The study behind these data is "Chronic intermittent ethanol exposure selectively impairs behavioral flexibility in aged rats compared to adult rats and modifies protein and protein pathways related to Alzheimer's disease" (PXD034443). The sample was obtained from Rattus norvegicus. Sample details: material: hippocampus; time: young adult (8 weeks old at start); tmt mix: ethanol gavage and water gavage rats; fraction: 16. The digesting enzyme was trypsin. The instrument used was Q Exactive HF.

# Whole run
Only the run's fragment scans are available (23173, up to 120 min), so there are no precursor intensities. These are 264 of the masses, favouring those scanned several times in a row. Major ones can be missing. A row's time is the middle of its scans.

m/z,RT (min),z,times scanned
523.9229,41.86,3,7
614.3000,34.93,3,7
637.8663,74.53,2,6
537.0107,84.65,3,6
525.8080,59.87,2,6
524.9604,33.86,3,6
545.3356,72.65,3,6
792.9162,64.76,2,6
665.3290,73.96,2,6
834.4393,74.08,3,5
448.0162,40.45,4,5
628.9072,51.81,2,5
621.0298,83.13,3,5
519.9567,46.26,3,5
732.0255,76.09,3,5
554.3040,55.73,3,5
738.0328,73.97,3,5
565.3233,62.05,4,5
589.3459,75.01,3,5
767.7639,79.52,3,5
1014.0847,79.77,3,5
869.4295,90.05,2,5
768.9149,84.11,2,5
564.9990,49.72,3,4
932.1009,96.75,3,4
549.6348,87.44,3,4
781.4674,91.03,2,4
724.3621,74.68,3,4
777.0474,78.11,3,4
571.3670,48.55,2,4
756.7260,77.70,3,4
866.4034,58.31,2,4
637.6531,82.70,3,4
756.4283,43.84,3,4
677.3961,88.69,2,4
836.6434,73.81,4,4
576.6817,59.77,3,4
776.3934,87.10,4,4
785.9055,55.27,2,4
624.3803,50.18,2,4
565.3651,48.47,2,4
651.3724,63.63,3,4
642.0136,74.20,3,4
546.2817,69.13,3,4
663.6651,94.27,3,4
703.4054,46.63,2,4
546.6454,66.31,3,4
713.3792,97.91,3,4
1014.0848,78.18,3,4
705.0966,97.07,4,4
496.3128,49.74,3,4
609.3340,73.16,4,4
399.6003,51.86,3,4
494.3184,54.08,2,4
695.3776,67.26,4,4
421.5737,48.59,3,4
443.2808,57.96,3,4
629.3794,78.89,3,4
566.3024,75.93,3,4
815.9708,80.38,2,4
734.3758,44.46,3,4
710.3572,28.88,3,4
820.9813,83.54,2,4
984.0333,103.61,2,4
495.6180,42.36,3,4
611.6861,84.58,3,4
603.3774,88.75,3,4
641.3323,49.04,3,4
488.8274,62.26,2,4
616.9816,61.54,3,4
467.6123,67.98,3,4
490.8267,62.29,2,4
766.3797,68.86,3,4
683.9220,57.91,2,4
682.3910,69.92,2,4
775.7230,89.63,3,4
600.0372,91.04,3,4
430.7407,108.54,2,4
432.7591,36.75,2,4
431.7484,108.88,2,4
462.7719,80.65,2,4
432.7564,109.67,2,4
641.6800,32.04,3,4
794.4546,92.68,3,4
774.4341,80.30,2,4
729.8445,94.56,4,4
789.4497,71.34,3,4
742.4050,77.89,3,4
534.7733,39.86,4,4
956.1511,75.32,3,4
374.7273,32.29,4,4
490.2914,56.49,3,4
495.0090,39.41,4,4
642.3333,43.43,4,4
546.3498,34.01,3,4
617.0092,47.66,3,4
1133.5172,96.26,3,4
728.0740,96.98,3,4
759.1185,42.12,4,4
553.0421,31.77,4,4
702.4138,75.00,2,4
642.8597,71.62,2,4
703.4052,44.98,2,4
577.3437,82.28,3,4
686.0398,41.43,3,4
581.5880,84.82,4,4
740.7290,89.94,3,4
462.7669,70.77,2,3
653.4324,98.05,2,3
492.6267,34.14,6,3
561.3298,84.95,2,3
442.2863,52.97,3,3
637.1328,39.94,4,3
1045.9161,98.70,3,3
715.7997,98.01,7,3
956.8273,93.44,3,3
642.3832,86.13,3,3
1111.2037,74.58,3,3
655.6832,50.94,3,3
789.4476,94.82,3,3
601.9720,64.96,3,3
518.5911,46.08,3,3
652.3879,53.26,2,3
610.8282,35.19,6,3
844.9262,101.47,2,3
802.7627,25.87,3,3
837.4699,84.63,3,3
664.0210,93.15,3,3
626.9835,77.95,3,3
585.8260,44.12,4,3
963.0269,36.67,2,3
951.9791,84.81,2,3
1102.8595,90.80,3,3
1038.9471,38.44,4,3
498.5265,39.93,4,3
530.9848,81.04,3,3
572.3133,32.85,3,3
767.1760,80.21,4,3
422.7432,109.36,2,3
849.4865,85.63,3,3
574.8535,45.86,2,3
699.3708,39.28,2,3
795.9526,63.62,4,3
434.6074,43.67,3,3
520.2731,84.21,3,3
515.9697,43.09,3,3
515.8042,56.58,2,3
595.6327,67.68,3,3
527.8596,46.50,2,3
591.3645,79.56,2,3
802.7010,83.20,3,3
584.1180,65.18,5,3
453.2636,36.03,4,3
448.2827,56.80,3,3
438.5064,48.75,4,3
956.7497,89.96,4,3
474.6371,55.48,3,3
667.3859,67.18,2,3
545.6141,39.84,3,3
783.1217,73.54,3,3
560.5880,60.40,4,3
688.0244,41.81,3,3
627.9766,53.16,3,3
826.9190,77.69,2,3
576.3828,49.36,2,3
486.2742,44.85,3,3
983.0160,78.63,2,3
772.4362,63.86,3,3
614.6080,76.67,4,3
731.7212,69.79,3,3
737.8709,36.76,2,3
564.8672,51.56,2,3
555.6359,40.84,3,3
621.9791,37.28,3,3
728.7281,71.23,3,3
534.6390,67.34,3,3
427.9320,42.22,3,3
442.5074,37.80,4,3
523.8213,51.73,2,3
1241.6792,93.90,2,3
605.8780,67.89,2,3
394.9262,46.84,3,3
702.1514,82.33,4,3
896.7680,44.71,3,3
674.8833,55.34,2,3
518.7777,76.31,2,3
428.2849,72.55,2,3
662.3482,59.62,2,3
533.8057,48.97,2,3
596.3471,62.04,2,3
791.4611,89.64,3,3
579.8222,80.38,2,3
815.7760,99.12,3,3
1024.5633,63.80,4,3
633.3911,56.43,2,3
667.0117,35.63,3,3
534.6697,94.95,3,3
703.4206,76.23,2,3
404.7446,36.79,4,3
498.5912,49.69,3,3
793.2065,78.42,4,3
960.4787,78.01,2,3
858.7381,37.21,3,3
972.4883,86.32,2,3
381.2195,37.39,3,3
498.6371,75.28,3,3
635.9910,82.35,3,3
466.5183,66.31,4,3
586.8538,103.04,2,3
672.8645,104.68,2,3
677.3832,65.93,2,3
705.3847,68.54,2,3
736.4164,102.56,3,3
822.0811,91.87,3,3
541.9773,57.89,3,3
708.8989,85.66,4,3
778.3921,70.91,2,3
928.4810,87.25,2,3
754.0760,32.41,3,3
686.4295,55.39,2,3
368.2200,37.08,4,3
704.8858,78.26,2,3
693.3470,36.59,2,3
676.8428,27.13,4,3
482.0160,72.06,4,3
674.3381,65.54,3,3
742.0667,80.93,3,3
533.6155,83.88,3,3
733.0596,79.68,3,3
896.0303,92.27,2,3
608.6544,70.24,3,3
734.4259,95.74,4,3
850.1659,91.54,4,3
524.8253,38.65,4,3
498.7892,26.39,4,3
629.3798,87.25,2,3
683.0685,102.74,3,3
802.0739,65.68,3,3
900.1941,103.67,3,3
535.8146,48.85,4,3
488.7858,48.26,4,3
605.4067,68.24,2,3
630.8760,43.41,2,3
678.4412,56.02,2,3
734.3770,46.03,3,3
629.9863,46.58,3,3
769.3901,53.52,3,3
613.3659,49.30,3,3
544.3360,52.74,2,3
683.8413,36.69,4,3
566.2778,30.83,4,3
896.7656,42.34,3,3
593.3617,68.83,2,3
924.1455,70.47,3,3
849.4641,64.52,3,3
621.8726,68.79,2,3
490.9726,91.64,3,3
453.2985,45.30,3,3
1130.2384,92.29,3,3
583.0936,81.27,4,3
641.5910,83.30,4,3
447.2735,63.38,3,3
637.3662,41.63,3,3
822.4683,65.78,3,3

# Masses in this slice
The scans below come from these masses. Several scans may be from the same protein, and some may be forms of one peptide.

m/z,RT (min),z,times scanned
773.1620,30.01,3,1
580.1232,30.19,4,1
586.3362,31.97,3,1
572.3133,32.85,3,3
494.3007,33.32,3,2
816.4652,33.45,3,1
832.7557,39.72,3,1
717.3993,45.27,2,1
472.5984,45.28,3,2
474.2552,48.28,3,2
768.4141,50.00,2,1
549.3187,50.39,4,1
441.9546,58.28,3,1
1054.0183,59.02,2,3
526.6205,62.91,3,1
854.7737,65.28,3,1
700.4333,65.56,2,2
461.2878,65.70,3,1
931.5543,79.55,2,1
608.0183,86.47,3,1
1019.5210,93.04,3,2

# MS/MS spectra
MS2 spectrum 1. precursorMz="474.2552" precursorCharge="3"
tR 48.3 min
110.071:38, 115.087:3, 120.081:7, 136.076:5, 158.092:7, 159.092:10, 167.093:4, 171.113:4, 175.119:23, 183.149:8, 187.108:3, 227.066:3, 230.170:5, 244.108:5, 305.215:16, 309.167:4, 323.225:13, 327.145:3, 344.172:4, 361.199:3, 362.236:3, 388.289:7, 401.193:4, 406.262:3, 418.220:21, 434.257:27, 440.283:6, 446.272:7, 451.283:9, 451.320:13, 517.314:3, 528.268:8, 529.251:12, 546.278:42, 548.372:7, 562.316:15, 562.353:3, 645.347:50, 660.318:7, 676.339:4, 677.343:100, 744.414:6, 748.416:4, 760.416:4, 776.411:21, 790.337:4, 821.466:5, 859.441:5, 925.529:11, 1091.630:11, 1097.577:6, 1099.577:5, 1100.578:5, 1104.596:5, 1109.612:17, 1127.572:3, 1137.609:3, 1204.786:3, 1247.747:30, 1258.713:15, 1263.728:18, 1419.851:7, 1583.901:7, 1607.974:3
What each peak is: 175.119 [y1] | 361.199 [y2] | 418.220 [y3] | 546.278 [y4] | 645.347 [y5] | 744.414 [y6] | 859.441 [y7] | 434.257 [b1] | 562.316 [b2] | 677.343 [b3] | 776.411 [b4] | 158.092 [y1-NH3] | 344.172 [y2-NH3] | 401.193 [y3-NH3] | 528.268 [y4-H2O] | 529.251 [y4-NH3] | 660.318 [b3-NH3] | 406.262 [a1] | 748.416 [a4] | 244.108 [int GW] | 159.092 [imm W] | 305.215 [cleaved tag]
Best match: (tmtpro)-EQDVVQGWR
Chance of being right: 0.99
Other possibilities: nothing close

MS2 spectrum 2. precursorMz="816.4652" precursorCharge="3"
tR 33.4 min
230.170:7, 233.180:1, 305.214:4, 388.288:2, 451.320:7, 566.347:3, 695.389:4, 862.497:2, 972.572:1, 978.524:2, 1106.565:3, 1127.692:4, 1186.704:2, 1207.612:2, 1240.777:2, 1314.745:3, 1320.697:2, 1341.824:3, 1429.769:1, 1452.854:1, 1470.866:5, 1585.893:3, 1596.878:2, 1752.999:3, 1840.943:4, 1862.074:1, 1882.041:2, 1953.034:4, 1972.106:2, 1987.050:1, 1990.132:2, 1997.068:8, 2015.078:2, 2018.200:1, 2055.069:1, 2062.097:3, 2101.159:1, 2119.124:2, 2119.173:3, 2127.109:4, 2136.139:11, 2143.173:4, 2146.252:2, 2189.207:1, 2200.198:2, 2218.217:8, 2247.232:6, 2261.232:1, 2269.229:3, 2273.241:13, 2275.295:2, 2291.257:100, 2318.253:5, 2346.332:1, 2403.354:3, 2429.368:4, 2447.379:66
What each peak is: 451.320 [y1] | 566.347 [y2] | 695.389 [y3] | 1127.692 [y4] | 1240.777 [y5] | 1341.824 [y6] | 1470.866 [y7] | 1585.893 [y8] | 2018.200 [y9] | 2146.252 [y10] | 2275.295 [y11] | 2346.332 [y12] | 862.497 [b5] | 1106.565 [b7] | 1207.612 [b8] | 1320.697 [b9] | 1752.999 [b10] | 1882.041 [b11] | 1997.068 [b12] | 1452.854 [y7-H2O] | 2447.379 [precursor] | 305.214 [cleaved tag]
Best match: TAEQK(tmtpro)DETLK(tmtpro)EDK(tmtpro)
Chance of being right: 0.99
Other possibilities: nothing close

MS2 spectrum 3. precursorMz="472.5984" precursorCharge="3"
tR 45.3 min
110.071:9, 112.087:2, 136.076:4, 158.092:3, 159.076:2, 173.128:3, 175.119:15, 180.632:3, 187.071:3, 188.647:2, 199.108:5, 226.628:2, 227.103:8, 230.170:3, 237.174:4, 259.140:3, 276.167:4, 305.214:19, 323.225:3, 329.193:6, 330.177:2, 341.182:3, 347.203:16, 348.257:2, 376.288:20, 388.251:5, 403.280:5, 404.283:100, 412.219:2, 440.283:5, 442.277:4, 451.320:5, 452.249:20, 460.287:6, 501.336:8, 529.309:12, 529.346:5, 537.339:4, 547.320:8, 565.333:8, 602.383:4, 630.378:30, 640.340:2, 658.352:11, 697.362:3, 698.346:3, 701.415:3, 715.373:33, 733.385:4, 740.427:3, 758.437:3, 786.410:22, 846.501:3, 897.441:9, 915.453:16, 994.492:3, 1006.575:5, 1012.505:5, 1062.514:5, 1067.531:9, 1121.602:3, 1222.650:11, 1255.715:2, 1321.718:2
What each peak is: 175.119 [y1] | 276.167 [y2] | 347.203 [y3] | 460.287 [y4] | 529.309 [y5] | 658.352 [y6] | 715.373 [y7] | 786.410 [y8] | 915.453 [y9] | 1012.505 [y10] | 404.283 [b1] | 501.336 [b2] | 630.378 [b3] | 701.415 [b4] | 758.437 [b5] | 158.092 [y1-NH3] | 259.140 [y2-NH3] | 329.193 [y3-H2O] | 330.177 [y3-NH3] | 442.277 [y4-H2O] | 640.340 [y6-H2O] | 697.362 [y7-H2O] | 698.346 [y7-NH3] | 897.441 [y9-H2O] | 994.492 [y10-H2O] | 740.427 [b5-H2O] | 376.288 [a1] | 602.383 [a3] | 159.076 [int GE-CO] | 187.071 [int GE] | 199.108 [int PE-CO] | 227.103 [int PE] | 112.087 [imm R-NH3] | 305.214 [cleaved tag]
Best match: (tmtpro)-VPEAGES(-h2o)LATR
Chance of being right: 0.45
Other possibilities: (tmtpro)-VPEAGE(-h2o)SLATR - 0.45

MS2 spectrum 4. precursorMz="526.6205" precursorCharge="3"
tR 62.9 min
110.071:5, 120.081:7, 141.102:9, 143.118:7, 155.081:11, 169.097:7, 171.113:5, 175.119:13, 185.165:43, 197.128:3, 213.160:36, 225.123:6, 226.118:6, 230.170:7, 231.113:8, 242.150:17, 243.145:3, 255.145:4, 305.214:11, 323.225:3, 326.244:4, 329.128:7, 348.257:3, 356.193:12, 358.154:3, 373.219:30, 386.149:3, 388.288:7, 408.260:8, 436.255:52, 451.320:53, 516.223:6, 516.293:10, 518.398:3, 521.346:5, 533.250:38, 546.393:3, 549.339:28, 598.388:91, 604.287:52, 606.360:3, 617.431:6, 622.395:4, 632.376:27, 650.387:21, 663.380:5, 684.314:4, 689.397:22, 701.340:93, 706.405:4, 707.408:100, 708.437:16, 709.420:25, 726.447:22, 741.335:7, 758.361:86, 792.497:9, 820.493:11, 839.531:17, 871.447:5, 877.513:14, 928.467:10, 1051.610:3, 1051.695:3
What each peak is: 175.119 [y1] | 373.219 [y3] | 533.250 [y4] | 604.287 [y5] | 701.340 [y6] | 758.361 [y7] | 871.447 [y8] | 928.467 [y9] | 436.255 [b1] | 549.339 [b2] | 650.387 [b3] | 707.408 [b4] | 820.493 [b5] | 877.513 [b6] | 356.193 [y3-NH3] | 516.223 [y4-NH3] | 684.314 [y6-NH3] | 741.335 [y7-NH3] | 632.376 [b3-H2O] | 689.397 [b4-H2O] | 408.260 [a1] | 521.346 [a2] | 622.395 [a3] | 792.497 [a5] | 141.102 [int PA-CO] | 143.118 [int GL-CO] | 155.081 [int GP] | 169.097 [int PA] | 171.113 [int GL] | 226.118 [int GPA] | 329.128 [int PAC(cam)] | 386.149 [int GPAC(cam)] | 305.214 [cleaved tag]
Best match: (tmtpro)-MLTGLGPAC(cam)PTR
Chance of being right: 0.99
Other possibilities: nothing close

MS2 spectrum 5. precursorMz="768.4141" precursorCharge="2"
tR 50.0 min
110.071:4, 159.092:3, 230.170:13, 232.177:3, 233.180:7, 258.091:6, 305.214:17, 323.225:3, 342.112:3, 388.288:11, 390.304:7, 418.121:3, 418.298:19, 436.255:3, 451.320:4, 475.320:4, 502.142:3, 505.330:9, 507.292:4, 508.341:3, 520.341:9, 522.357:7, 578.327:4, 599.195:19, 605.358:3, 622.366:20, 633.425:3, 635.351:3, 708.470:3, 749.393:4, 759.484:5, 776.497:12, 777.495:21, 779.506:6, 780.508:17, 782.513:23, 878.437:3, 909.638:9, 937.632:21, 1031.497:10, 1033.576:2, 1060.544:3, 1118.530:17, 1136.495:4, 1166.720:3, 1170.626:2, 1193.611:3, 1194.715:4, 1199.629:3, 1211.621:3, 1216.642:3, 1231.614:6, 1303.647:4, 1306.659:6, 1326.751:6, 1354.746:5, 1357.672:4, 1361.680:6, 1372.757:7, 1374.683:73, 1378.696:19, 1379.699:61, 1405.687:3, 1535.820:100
What each peak is: 342.112 [y2] | 502.142 [y3] | 599.195 [y4] | 1031.497 [y5] | 1118.530 [y6] | 418.298 [b1] | 505.330 [b2] | 937.632 [b3] | 1194.715 [b5] | 1354.746 [b6] | 390.304 [a1] | 909.638 [a3] | 1166.720 [a5] | 1326.751 [a6] | 1535.820 [precursor] | 305.214 [cleaved tag]
Best match: (tmtpro)-LSK(tmtpro)PC(cam)C(cam)Y
Chance of being right: 0.99
Other possibilities: nothing close

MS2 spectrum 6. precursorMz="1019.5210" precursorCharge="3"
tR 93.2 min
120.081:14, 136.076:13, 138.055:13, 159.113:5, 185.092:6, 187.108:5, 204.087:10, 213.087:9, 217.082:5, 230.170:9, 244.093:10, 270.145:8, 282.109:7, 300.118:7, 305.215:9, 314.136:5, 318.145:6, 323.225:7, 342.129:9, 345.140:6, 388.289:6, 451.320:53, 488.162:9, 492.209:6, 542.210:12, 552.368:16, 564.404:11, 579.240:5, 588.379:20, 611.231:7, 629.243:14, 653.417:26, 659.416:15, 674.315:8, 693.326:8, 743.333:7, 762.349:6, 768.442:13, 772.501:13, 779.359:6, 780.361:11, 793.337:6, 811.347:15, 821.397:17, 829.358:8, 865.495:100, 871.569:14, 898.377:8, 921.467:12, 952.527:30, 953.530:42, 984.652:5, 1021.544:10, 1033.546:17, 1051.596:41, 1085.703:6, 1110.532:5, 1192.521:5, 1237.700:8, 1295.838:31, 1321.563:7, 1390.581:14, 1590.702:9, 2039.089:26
What each peak is: 451.320 [y1] | 552.368 [y2] | 653.417 [y3] | 768.442 [y4] | 865.495 [y5] | 952.527 [y6] | 1051.596 [y7] | 1237.700 [y9] | 492.209 [b4] | 579.240 [b5] | 779.359 [b7] | 674.315 [b6-H2O] | 282.109 [int SPD-H2O] | 300.118 [int SPD] | 314.136 [int SPE] | 342.129 [int PED] | 345.140 [int TDQ] | 542.210 [int PEDAE] | 629.243 [int PEDAES] | 120.081 [imm F] | 305.215 [cleaved tag]
Best match: FTDQSLSPEDAESLSVLSVVSPDTTK(tmtpro)
Chance of being right: 0.90
Other possibilities: nothing close

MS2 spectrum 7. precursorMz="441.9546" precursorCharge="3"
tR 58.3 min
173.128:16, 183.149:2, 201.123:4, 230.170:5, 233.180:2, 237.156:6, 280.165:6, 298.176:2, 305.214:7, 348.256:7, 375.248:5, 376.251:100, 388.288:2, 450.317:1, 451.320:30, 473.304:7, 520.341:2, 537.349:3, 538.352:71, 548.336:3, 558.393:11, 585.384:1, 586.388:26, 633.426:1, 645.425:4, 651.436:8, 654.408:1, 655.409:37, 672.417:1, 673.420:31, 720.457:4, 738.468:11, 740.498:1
What each peak is: 451.320 [y1] | 538.352 [y2] | 651.436 [y3] | 738.468 [y4] | 376.251 [b1] | 473.304 [b2] | 586.388 [b3] | 673.420 [b4] | 520.341 [y2-H2O] | 633.426 [y3-H2O] | 720.457 [y4-H2O] | 655.409 [b4-H2O] | 348.256 [a1] | 558.393 [a3] | 645.425 [a4] | 173.128 [int IS-CO] | 201.123 [int IS] | 280.165 [int PIS-H2O] | 298.176 [int PIS] | 305.214 [cleaved tag]
Best match: (tmtpro)-APISLSK(tmtpro)
Chance of being right: 0.75
Other possibilities: (tmtpro)-APLSISK(tmtpro) - 0.25

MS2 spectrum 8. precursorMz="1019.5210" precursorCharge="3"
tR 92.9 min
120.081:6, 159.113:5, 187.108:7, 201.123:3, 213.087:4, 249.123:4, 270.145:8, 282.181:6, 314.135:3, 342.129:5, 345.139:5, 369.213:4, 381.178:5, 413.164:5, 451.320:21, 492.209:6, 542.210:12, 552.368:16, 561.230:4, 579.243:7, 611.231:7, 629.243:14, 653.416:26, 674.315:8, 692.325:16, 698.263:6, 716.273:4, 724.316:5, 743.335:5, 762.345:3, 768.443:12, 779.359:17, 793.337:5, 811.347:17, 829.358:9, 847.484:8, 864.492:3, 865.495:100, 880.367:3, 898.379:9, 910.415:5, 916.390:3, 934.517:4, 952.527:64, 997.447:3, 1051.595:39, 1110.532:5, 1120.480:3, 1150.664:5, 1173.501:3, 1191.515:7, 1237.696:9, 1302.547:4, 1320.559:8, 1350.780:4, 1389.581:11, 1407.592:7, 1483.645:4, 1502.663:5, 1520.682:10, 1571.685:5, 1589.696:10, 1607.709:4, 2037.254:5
Same precursor as scan 6 and at about the same time. The peaks in common include that scan's y1, y2, y3, y4, y5, y6, y7 and y9.
What each peak is: 451.320 [y1] | 552.368 [y2] | 653.416 [y3] | 768.443 [y4] | 865.495 [y5] | 952.527 [y6] | 1051.595 [y7] | 1150.664 [y8] | 1237.696 [y9] | 1350.780 [y10] | 249.123 [b2] | 492.209 [b4] | 579.243 [b5] | 692.325 [b6] | 779.359 [b7] | 1120.480 [b10] | 1191.515 [b11] | 1320.559 [b12] | 1407.592 [b13] | 1520.682 [b14] | 1607.709 [b15] | 847.484 [y5-H2O] | 934.517 [y6-H2O] | 561.230 [b5-H2O] | 674.315 [b6-H2O] | 1173.501 [b11-H2O] | 1302.547 [b12-H2O] | 1389.581 [b13-H2O] | 1502.663 [b14-H2O] | 1589.696 [b15-H2O] | 159.113 [int SV-CO] | 187.108 [int SV] | 201.123 [int SL] | 213.087 [int PD] | 314.135 [int SPE] | 342.129 [int PED] | 345.139 [int TDQ] | 413.164 [int PEDA] | 542.210 [int PEDAE] | 629.243 [int PEDAES] | 120.081 [imm F]
Best match: FTDQSLSPEDAESLSVLSVVSPDTTK(tmtpro)
Chance of being right: 0.99
Other possibilities: nothing close

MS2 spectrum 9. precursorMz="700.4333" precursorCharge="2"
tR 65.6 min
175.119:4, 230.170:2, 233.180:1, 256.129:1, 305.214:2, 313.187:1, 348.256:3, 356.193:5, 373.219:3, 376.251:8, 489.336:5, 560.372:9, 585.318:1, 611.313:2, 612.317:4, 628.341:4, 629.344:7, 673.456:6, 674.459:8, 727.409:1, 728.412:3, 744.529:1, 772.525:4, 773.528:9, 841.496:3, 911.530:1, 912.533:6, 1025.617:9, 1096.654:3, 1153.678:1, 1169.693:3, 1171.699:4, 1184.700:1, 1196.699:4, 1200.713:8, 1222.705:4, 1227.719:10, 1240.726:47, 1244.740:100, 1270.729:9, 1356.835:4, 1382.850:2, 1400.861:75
What each peak is: 175.119 [y1] | 373.219 [y3] | 628.341 [y6] | 727.409 [y7] | 911.530 [y9] | 376.251 [b1] | 489.336 [b2] | 560.372 [b3] | 673.456 [b4] | 772.525 [b5] | 356.193 [y3-NH3] | 611.313 [y6-NH3] | 348.256 [a1] | 744.529 [a5] | 305.214 [cleaved tag]
Best match: (tmtpro)-ALALVPGTPTR
Chance of being right: 0.90
Other possibilities: nothing close

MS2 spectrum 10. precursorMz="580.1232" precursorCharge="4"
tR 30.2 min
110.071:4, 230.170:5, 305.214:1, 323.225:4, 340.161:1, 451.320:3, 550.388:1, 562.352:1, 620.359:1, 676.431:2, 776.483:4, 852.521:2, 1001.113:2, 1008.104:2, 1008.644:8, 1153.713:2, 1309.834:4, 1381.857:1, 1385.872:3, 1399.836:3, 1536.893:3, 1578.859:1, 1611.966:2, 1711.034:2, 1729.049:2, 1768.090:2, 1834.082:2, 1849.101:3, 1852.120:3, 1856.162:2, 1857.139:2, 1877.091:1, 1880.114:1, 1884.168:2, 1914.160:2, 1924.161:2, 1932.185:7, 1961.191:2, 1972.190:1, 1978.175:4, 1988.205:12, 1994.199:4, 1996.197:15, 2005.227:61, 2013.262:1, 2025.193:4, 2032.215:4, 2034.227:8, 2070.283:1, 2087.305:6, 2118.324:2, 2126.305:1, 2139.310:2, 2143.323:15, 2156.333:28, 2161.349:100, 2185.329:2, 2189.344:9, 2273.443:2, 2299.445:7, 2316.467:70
What each peak is: 451.320 [y1] | 550.388 [y2] | 776.483 [y4] | 1309.834 [y6] | 1008.644 [b3] | 1768.090 [b7] | 305.214 [cleaved tag]
Best match: (tmtpro)-RK(tmtpro)DTK(tmtpro)PEVK(tmtpro)
Chance of being right: 0.90
Other possibilities: nothing close

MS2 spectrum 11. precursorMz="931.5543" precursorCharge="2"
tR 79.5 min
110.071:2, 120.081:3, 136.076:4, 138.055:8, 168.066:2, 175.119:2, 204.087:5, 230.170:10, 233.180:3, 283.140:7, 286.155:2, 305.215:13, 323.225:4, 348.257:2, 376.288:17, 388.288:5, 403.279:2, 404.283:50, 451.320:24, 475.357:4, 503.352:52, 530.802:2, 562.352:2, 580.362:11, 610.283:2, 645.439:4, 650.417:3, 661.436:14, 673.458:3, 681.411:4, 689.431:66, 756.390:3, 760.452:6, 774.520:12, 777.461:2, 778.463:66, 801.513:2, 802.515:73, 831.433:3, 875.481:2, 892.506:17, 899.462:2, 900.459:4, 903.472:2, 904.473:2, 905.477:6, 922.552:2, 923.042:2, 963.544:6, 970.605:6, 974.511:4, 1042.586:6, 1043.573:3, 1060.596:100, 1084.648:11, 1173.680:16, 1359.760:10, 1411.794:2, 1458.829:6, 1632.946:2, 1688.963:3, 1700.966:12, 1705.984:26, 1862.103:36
What each peak is: 451.320 [y1] | 580.362 [y2] | 681.411 [y3] | 778.463 [y4] | 892.506 [y5] | 963.544 [y6] | 1060.596 [y7] | 530.802 [y7++] | 1173.680 [y8] | 1359.760 [y9] | 1458.829 [y10] | 404.283 [b1] | 503.352 [b2] | 689.431 [b3] | 802.515 [b4] | 970.605 [b6] | 1084.648 [b7] | 1411.794 [b10] | 562.352 [y2-H2O] | 760.452 [y4-H2O] | 875.481 [y5-NH3] | 1042.586 [y7-H2O] | 1043.573 [y7-NH3] | 376.288 [a1] | 475.357 [a2] | 661.436 [a3] | 774.520 [a4] | 922.552 [precursor-H2O++] | 923.042 [precursor-NH3++] | 1862.103 [precursor] | 283.140 [int PAN] | 286.155 [int VW] | 610.283 [int PANPTE] | 305.215 [cleaved tag]
Best match: (tmtpro)-VVWLPANPTEK(tmtpro)
Chance of being right: 0.99
Other possibilities: nothing close

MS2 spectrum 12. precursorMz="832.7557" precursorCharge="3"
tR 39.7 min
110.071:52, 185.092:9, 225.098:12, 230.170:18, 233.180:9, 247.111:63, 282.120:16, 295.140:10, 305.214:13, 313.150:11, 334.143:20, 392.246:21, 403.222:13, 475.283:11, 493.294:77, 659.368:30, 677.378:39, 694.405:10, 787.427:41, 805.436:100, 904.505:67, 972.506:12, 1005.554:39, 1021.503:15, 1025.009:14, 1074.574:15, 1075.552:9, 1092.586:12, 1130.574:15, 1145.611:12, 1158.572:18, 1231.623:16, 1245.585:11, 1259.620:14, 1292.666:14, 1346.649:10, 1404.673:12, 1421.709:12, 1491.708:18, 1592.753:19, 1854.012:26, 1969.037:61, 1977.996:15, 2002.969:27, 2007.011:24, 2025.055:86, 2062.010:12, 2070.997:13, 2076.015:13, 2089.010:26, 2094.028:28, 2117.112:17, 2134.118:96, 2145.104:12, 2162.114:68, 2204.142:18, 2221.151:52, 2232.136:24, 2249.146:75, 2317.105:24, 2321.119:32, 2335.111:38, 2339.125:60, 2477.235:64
What each peak is: 247.111 [y2] | 334.143 [y3] | 1075.552 [y7] | 1404.673 [y10] | 1491.708 [y11] | 1592.753 [y12] | 392.246 [b1] | 493.294 [b2] | 677.378 [b4] | 805.436 [b5] | 904.505 [b6] | 1005.554 [b7] | 1092.586 [b8] | 1292.666 [b10] | 1421.709 [b11] | 1854.012 [b12] | 1969.037 [b13] | 475.283 [b2-H2O] | 659.368 [b4-H2O] | 787.427 [b5-H2O] | 1074.574 [b8-H2O] | 1145.611 [b9-H2O] | 2145.104 [b15-H2O] | 2232.136 [b16-H2O] | 185.092 [int PS] | 225.098 [int HS] | 282.120 [int GHS] | 295.140 [int PSQ-H2O] | 313.150 [int PSQ] | 110.071 [imm H] | 305.214 [cleaved tag]
Best match: (tmtpro)-STPSQVTSAEEK(tmtpro)DGHSPM
Chance of being right: 0.99
Other possibilities: nothing close

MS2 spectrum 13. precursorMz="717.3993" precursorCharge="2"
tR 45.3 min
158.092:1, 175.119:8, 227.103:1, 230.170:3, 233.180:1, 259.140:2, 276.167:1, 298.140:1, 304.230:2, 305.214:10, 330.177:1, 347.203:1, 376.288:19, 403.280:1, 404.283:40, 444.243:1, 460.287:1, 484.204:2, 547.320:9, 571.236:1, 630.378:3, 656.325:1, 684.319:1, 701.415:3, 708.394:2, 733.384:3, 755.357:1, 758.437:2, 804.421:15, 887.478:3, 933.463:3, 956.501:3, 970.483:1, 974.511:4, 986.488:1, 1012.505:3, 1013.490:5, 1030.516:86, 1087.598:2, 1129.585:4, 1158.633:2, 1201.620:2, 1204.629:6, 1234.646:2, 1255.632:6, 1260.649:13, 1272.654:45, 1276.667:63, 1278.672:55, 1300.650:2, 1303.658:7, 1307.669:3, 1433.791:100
What each peak is: 175.119 [y1] | 276.167 [y2] | 347.203 [y3] | 460.287 [y4] | 547.320 [y5] | 733.384 [y7] | 804.421 [y8] | 933.463 [y9] | 1030.516 [y10] | 404.283 [b1] | 630.378 [b3] | 701.415 [b4] | 758.437 [b5] | 887.478 [b6] | 974.511 [b7] | 1087.598 [b8] | 1158.633 [b9] | 158.092 [y1-NH3] | 259.140 [y2-NH3] | 330.177 [y3-NH3] | 1012.505 [y10-H2O] | 1013.490 [y10-NH3] | 956.501 [b7-H2O] | 376.288 [a1] | 708.394 [precursor-H2O++] | 1433.791 [precursor] | 298.140 [int PEA] | 484.204 [int PEAGE] | 571.236 [int PEAGES] | 305.214 [cleaved tag]
Best match: (tmtpro)-VPEAGESLATR
Chance of being right: 0.99
Other possibilities: nothing close

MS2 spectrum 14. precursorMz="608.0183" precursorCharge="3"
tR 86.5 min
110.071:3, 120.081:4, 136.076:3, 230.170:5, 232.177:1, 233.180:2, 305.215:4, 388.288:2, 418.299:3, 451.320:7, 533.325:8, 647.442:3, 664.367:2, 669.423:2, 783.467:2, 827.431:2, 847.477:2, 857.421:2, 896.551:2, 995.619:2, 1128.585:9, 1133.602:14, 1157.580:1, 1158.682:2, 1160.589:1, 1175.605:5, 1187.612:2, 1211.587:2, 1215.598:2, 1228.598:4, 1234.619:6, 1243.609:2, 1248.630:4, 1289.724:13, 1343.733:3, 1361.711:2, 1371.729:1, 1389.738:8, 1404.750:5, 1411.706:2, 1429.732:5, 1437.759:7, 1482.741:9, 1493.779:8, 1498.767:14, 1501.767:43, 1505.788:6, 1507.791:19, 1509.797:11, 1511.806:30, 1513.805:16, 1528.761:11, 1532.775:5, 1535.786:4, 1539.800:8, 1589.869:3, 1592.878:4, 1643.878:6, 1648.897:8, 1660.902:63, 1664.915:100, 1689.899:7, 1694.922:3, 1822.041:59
What each peak is: none
Best match: no reliable match

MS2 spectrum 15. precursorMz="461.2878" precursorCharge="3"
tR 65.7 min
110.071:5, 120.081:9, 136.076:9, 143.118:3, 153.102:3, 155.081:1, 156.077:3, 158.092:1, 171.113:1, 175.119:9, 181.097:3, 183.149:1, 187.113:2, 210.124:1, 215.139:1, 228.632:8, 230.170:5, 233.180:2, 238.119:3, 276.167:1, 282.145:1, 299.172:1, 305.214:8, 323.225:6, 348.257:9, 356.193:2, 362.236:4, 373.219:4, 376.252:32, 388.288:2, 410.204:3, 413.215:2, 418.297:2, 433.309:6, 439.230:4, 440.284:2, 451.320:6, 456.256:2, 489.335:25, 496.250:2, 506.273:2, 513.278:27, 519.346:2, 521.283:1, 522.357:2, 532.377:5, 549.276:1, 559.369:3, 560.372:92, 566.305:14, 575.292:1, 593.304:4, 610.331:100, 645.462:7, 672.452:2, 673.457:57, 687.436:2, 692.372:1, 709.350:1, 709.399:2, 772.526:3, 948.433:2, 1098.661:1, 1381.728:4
Relative to scan 9, this peptide measures about 18.01 Da lighter. The peaks in common include that scan's b1, b2, b3, b4, b5, y1 and y3. Moved by the same mass: that scan's y6 to 610.331, y7 to 709.399.
What each peak is: 175.119 [y1] | 276.167 [y2] | 373.219 [y3] | 187.113 [y3++] | 456.256 [y4] | 228.632 [y4++] | 513.278 [y5] | 610.331 [y6] | 709.399 [y7] | 376.252 [b1] | 489.335 [b2] | 560.372 [b3] | 673.457 [b4] | 772.526 [b5] | 158.092 [y1-NH3] | 356.193 [y3-NH3] | 439.230 [y4-NH3] | 496.250 [y5-NH3] | 593.304 [y6-NH3] | 692.372 [y7-NH3] | 348.257 [a1] | 532.377 [a3] | 645.462 [a4] | 153.102 [int T(-h2o)P-CO] | 155.081 [int PG] | 181.097 [int T(-h2o)P] | 238.119 [int PGT(-h2o)] | 282.145 [int T(-h2o)PT] | 305.214 [cleaved tag]
Best match: (tmtpro)-ALALVPGT(-h2o)PTR
Chance of being right: 0.90
Other possibilities: nothing close

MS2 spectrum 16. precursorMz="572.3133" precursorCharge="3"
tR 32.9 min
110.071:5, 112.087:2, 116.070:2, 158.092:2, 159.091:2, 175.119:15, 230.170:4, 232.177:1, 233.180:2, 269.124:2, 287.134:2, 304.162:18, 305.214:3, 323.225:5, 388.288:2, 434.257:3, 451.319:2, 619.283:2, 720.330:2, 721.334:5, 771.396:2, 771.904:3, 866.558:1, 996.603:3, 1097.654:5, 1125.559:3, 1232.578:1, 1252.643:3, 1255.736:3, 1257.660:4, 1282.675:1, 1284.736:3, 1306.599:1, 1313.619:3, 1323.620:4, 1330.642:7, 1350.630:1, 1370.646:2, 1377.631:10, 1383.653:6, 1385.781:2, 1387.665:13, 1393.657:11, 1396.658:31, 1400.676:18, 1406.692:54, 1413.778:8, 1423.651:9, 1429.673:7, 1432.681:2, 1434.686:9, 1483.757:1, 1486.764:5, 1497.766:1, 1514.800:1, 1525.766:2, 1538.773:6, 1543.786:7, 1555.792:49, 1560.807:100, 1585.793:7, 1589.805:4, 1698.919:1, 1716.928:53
What each peak is: 175.119 [y1] | 304.162 [y2] | 619.283 [y4] | 720.330 [y5] | 434.257 [b1] | 866.558 [b2] | 158.092 [y1-NH3] | 287.134 [y2-NH3] | 112.087 [imm R-NH3] | 159.091 [imm W] | 305.214 [cleaved tag]
Best match: (tmtpro)-EK(tmtpro)ETWEER
Chance of being right: 0.90
Other possibilities: nothing close

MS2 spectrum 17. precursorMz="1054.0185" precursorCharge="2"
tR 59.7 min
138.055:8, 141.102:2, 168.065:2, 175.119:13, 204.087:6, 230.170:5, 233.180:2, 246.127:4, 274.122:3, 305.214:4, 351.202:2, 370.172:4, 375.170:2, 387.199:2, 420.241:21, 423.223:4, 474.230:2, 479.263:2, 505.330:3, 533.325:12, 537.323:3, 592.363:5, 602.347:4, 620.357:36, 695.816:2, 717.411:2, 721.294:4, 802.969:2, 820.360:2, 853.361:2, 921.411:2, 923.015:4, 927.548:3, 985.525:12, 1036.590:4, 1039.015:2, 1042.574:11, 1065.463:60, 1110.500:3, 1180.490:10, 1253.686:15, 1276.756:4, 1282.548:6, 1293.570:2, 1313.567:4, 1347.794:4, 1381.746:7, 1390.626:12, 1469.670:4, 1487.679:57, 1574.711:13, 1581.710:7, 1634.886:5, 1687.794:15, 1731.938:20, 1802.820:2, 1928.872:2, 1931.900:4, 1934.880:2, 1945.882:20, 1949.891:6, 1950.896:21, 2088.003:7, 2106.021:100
What each peak is: 175.119 [y1] | 387.199 [y3] | 474.230 [y4] | 721.294 [y6] | 820.360 [y7] | 921.411 [y8] | 1065.463 [y10] | 1180.490 [y11] | 1293.570 [y12] | 1390.626 [y13] | 695.816 [y13++] | 1487.679 [y14] | 1574.711 [y15] | 1687.794 [y16] | 420.241 [b1] | 533.325 [b2] | 620.357 [b3] | 717.411 [b4] | 927.548 [b6] | 1042.574 [b7] | 370.172 [y3-NH3] | 1469.670 [y14-H2O] | 602.347 [b3-H2O] | 505.330 [a2] | 592.363 [a3] | 423.223 [int PPLN(deam)] | 305.214 [cleaved tag]
Best match: (tmtpro)-DLSPPLN(deam)GSTVSC(cam)SPDR
Chance of being right: 0.99
Other possibilities: nothing close

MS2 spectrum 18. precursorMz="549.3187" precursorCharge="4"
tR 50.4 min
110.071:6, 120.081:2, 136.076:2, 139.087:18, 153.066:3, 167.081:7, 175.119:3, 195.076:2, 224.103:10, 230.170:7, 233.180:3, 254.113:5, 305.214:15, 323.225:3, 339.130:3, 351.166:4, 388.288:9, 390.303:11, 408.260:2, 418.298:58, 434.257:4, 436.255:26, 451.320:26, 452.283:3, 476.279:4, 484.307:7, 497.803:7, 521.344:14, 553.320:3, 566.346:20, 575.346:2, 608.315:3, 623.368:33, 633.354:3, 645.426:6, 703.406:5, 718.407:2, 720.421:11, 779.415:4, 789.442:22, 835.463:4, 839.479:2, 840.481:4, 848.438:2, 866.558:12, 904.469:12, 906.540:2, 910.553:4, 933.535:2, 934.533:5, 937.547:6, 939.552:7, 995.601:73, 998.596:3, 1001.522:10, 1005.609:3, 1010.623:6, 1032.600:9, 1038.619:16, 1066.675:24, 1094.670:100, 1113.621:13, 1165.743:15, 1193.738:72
What each peak is: 451.320 [y1] | 566.346 [y2] | 623.368 [y3] | 720.421 [y4] | 789.442 [y5] | 904.469 [y6] | 1001.522 [y7] | 434.257 [b1] | 866.558 [b2] | 995.601 [b3] | 1094.670 [b4] | 1193.738 [b5] | 703.406 [b7++] | 1066.675 [a4] | 1165.743 [a5] | 139.087 [int S(-h2o)P-CO] | 167.081 [int S(-h2o)P] | 224.103 [int S(-h2o)PG] | 339.130 [int DS(-h2o)PG] | 305.214 [cleaved tag]
Best match: (tmtpro)-EK(tmtpro)EVVPDS(-h2o)PGDK(tmtpro)
Chance of being right: 0.85
Other possibilities: nothing close

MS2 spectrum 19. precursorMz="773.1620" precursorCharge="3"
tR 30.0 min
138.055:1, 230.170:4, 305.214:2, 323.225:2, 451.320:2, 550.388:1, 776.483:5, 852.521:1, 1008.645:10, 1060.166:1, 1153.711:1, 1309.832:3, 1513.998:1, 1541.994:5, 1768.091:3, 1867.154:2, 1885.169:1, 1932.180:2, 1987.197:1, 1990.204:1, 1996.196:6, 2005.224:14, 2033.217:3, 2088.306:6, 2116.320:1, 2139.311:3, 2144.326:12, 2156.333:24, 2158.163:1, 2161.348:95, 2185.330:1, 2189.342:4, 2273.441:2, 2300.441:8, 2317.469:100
The same neutral mass as scan 10, at another charge and at about the same time. Shared peaks include scan 10's b3, b7, y1, y2, y4 and y6.
What each peak is: 451.320 [y1] | 550.388 [y2] | 776.483 [y4] | 1309.832 [y6] | 1008.645 [b3] | 1541.994 [b5] | 1768.091 [b7] | 1867.154 [b8] | 1513.998 [a5] | 2317.469 [precursor] | 305.214 [cleaved tag]
Best match: (tmtpro)-RK(tmtpro)DTK(tmtpro)PEVK(tmtpro)
Chance of being right: 0.90
Other possibilities: nothing close

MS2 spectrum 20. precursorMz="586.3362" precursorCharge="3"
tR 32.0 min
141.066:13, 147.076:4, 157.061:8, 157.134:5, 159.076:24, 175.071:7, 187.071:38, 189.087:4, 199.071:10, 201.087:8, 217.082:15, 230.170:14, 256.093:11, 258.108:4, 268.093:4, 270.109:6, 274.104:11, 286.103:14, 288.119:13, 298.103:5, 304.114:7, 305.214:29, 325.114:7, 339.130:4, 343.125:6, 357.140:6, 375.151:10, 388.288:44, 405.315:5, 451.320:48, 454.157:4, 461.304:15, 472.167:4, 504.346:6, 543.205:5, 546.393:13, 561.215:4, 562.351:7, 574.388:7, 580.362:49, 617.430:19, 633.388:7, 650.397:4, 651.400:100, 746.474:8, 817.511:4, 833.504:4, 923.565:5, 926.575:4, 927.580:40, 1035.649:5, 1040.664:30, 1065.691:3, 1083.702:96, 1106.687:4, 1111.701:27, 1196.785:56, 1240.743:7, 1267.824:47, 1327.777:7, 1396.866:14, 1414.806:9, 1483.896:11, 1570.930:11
What each peak is: 451.320 [y1] | 580.362 [y2] | 651.400 [y3] | 1083.702 [y4] | 1196.785 [y5] | 1267.824 [y6] | 1396.866 [y7] | 1483.896 [y8] | 1570.930 [y9] | 187.071 [b2] | 274.104 [b3] | 561.215 [b6] | 562.351 [y2-H2O] | 633.388 [y3-H2O] | 1065.691 [y4-H2O] | 256.093 [b3-H2O] | 343.125 [b4-H2O] | 472.167 [b5-H2O] | 543.205 [b6-H2O] | 159.076 [a2] | 147.076 [int SS-CO] | 157.061 [int SS-H2O] | 175.071 [int SS] | 189.087 [int ES-CO] | 199.071 [int ES-H2O] | 201.087 [int EA] | 217.082 [int ES] | 270.109 [int SEA-H2O] | 286.103 [int ESS-H2O] | 288.119 [int SEA] | 304.114 [int ESS] | 375.151 [int SSEA] | 504.346 [int K(tmtpro)A] | 546.393 [int LK(tmtpro)] | 617.430 [int ALK(tmtpro)] | 746.474 [int EALK(tmtpro)] | 305.214 [cleaved tag]
Best match: GESSEALK(tmtpro)AEK(tmtpro)
Chance of being right: 0.99
Other possibilities: nothing close

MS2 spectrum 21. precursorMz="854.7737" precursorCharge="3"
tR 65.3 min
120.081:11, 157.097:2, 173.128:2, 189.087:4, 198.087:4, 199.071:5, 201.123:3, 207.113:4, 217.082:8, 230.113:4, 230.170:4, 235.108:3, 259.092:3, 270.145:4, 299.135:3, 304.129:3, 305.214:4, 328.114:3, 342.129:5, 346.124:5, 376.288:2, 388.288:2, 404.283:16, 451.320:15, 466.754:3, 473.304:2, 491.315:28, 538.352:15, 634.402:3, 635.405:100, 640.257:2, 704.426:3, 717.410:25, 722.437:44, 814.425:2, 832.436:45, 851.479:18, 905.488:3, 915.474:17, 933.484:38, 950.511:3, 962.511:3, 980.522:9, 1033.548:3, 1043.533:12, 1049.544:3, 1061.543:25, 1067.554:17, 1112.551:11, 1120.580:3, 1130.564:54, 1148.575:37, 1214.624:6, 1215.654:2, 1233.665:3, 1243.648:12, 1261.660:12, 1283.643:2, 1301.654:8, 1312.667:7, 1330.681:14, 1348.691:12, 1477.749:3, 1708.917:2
What each peak is: 451.320 [y1] | 538.352 [y2] | 635.405 [y3] | 722.437 [y4] | 851.479 [y5] | 980.522 [y6] | 1067.554 [y7] | 1214.624 [y8] | 1301.654 [y9] | 404.283 [b1] | 491.315 [b2] | 717.410 [b4] | 832.436 [b5] | 933.484 [b6] | 1061.543 [b7] | 1148.575 [b8] | 1261.660 [b9] | 1348.691 [b10] | 704.426 [y4-H2O] | 962.511 [y6-H2O] | 1049.544 [y7-H2O] | 1283.643 [y9-H2O] | 473.304 [b2-H2O] | 814.425 [b5-H2O] | 915.474 [b6-H2O] | 1043.533 [b7-H2O] | 1130.564 [b8-H2O] | 1243.648 [b9-H2O] | 1330.681 [b10-H2O] | 1477.749 [b11-H2O] | 376.288 [a1] | 905.488 [a6] | 1033.548 [a7] | 1120.580 [a8] | 1233.665 [a9] | 173.128 [int SL-CO] | 189.087 [int DT-CO] | 199.071 [int DT-H2O] | 201.123 [int SL] | 207.113 [int SF-CO] | 217.082 [int DT] | 230.113 [int TQ] | 235.108 [int SF] | 259.092 [int EE] | 328.114 [int EDT-H2O] | 342.129 [int PED] | 346.124 [int EDT] | 120.081 [imm F] | 305.214 [cleaved tag]
Best match: (tmtpro)-VSPEDTQSLSFSEESPSK(tmtpro)
Chance of being right: 0.99
Other possibilities: nothing close

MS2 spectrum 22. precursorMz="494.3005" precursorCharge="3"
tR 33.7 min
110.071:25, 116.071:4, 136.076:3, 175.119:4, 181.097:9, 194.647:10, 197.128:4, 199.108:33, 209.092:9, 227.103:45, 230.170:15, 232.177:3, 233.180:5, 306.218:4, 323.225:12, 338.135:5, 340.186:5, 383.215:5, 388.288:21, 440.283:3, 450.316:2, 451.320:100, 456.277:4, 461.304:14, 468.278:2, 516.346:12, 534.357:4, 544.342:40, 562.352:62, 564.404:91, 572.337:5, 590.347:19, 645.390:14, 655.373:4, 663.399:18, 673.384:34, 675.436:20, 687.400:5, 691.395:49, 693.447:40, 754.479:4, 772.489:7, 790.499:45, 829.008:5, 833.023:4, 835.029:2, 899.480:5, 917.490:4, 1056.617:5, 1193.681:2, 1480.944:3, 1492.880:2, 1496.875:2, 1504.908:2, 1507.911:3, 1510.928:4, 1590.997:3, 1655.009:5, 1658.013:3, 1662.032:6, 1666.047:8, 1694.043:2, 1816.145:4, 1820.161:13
What each peak is: 451.320 [y1] | 564.404 [y2] | 693.447 [y3] | 790.499 [y4] | 562.352 [b2] | 691.395 [b3] | 917.490 [b5] | 675.436 [y3-H2O] | 772.489 [y4-H2O] | 544.342 [b2-H2O] | 673.384 [b3-H2O] | 899.480 [b5-H2O] | 534.357 [a2] | 663.399 [a3] | 199.108 [int EP-CO] | 209.092 [int EP-H2O] | 227.103 [int EP] | 340.186 [int PEL]
Best match: EK(tmtpro)EPELK(tmtpro)
Chance of being right: 0.99
Other possibilities: nothing close

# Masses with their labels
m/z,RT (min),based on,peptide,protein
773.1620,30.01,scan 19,(tmtpro)-RK(tmtpro)DTK(tmtpro)PEVK(tmtpro),Map1a
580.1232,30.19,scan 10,(tmtpro)-RK(tmtpro)DTK(tmtpro)PEVK(tmtpro),Map1a
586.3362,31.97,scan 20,GESSEALK(tmtpro)AEK(tmtpro),Map1a
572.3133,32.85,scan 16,(tmtpro)-EK(tmtpro)ETWEER,Map1a
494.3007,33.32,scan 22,EK(tmtpro)EPELK(tmtpro),Map1a
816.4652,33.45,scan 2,TAEQK(tmtpro)DETLK(tmtpro)EDK(tmtpro),Map1a
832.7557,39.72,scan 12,(tmtpro)-STPSQVTSAEEK(tmtpro)DGHSPM,Map1a
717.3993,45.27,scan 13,(tmtpro)-VPEAGESLATR,Map1a
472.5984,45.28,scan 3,(tmtpro)-VPEAGES(-h2o)LATR (site uncertain),Map1a
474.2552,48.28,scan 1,(tmtpro)-EQDVVQGWR,Map1a
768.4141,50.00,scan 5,(tmtpro)-LSK(tmtpro)PC(cam)C(cam)Y,Map1a (or a close relative)
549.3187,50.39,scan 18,(tmtpro)-EK(tmtpro)EVVPDS(-h2o)PGDK(tmtpro),Map1a
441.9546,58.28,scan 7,(tmtpro)-APISLSK(tmtpro) (I or L uncertain),Map1a (or a close relative)
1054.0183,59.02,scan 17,(tmtpro)-DLSPPLN(deam)GSTVSC(cam)SPDR,Map1a
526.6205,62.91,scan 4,(tmtpro)-MLTGLGPAC(cam)PTR,Map1a
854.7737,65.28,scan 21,(tmtpro)-VSPEDTQSLSFSEESPSK(tmtpro),Map1a
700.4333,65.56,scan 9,(tmtpro)-ALALVPGTPTR,Map1a
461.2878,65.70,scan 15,(tmtpro)-ALALVPGT(-h2o)PTR,Map1a
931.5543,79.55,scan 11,(tmtpro)-VVWLPANPTEK(tmtpro),Map1a
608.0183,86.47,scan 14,unassigned,-
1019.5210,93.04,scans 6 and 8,FTDQSLSPEDAESLSVLSVVSPDTTK(tmtpro),Map1a

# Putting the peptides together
- Scans 1, 2, 3, 4, 5, 6, 7, 8, 9, 10, 11, 12, 13, 15, 16, 17, 18, 19, 20, 21 and 22: 17 peptides of Microtubule-associated protein 1A (Map1a, P34926). These scans cover residues 35-41, 251-261, 382-392, 449-457, 591-602, 618-625, 1128-1153, 1177-1194, 1325-1331, 1531-1543, 1611-1619, 1900-1910, 1941-1952, 2034-2057, 2170-2180 and 2620-2637 of its 2774 residues. 2 of the peptides could also come from a close relative.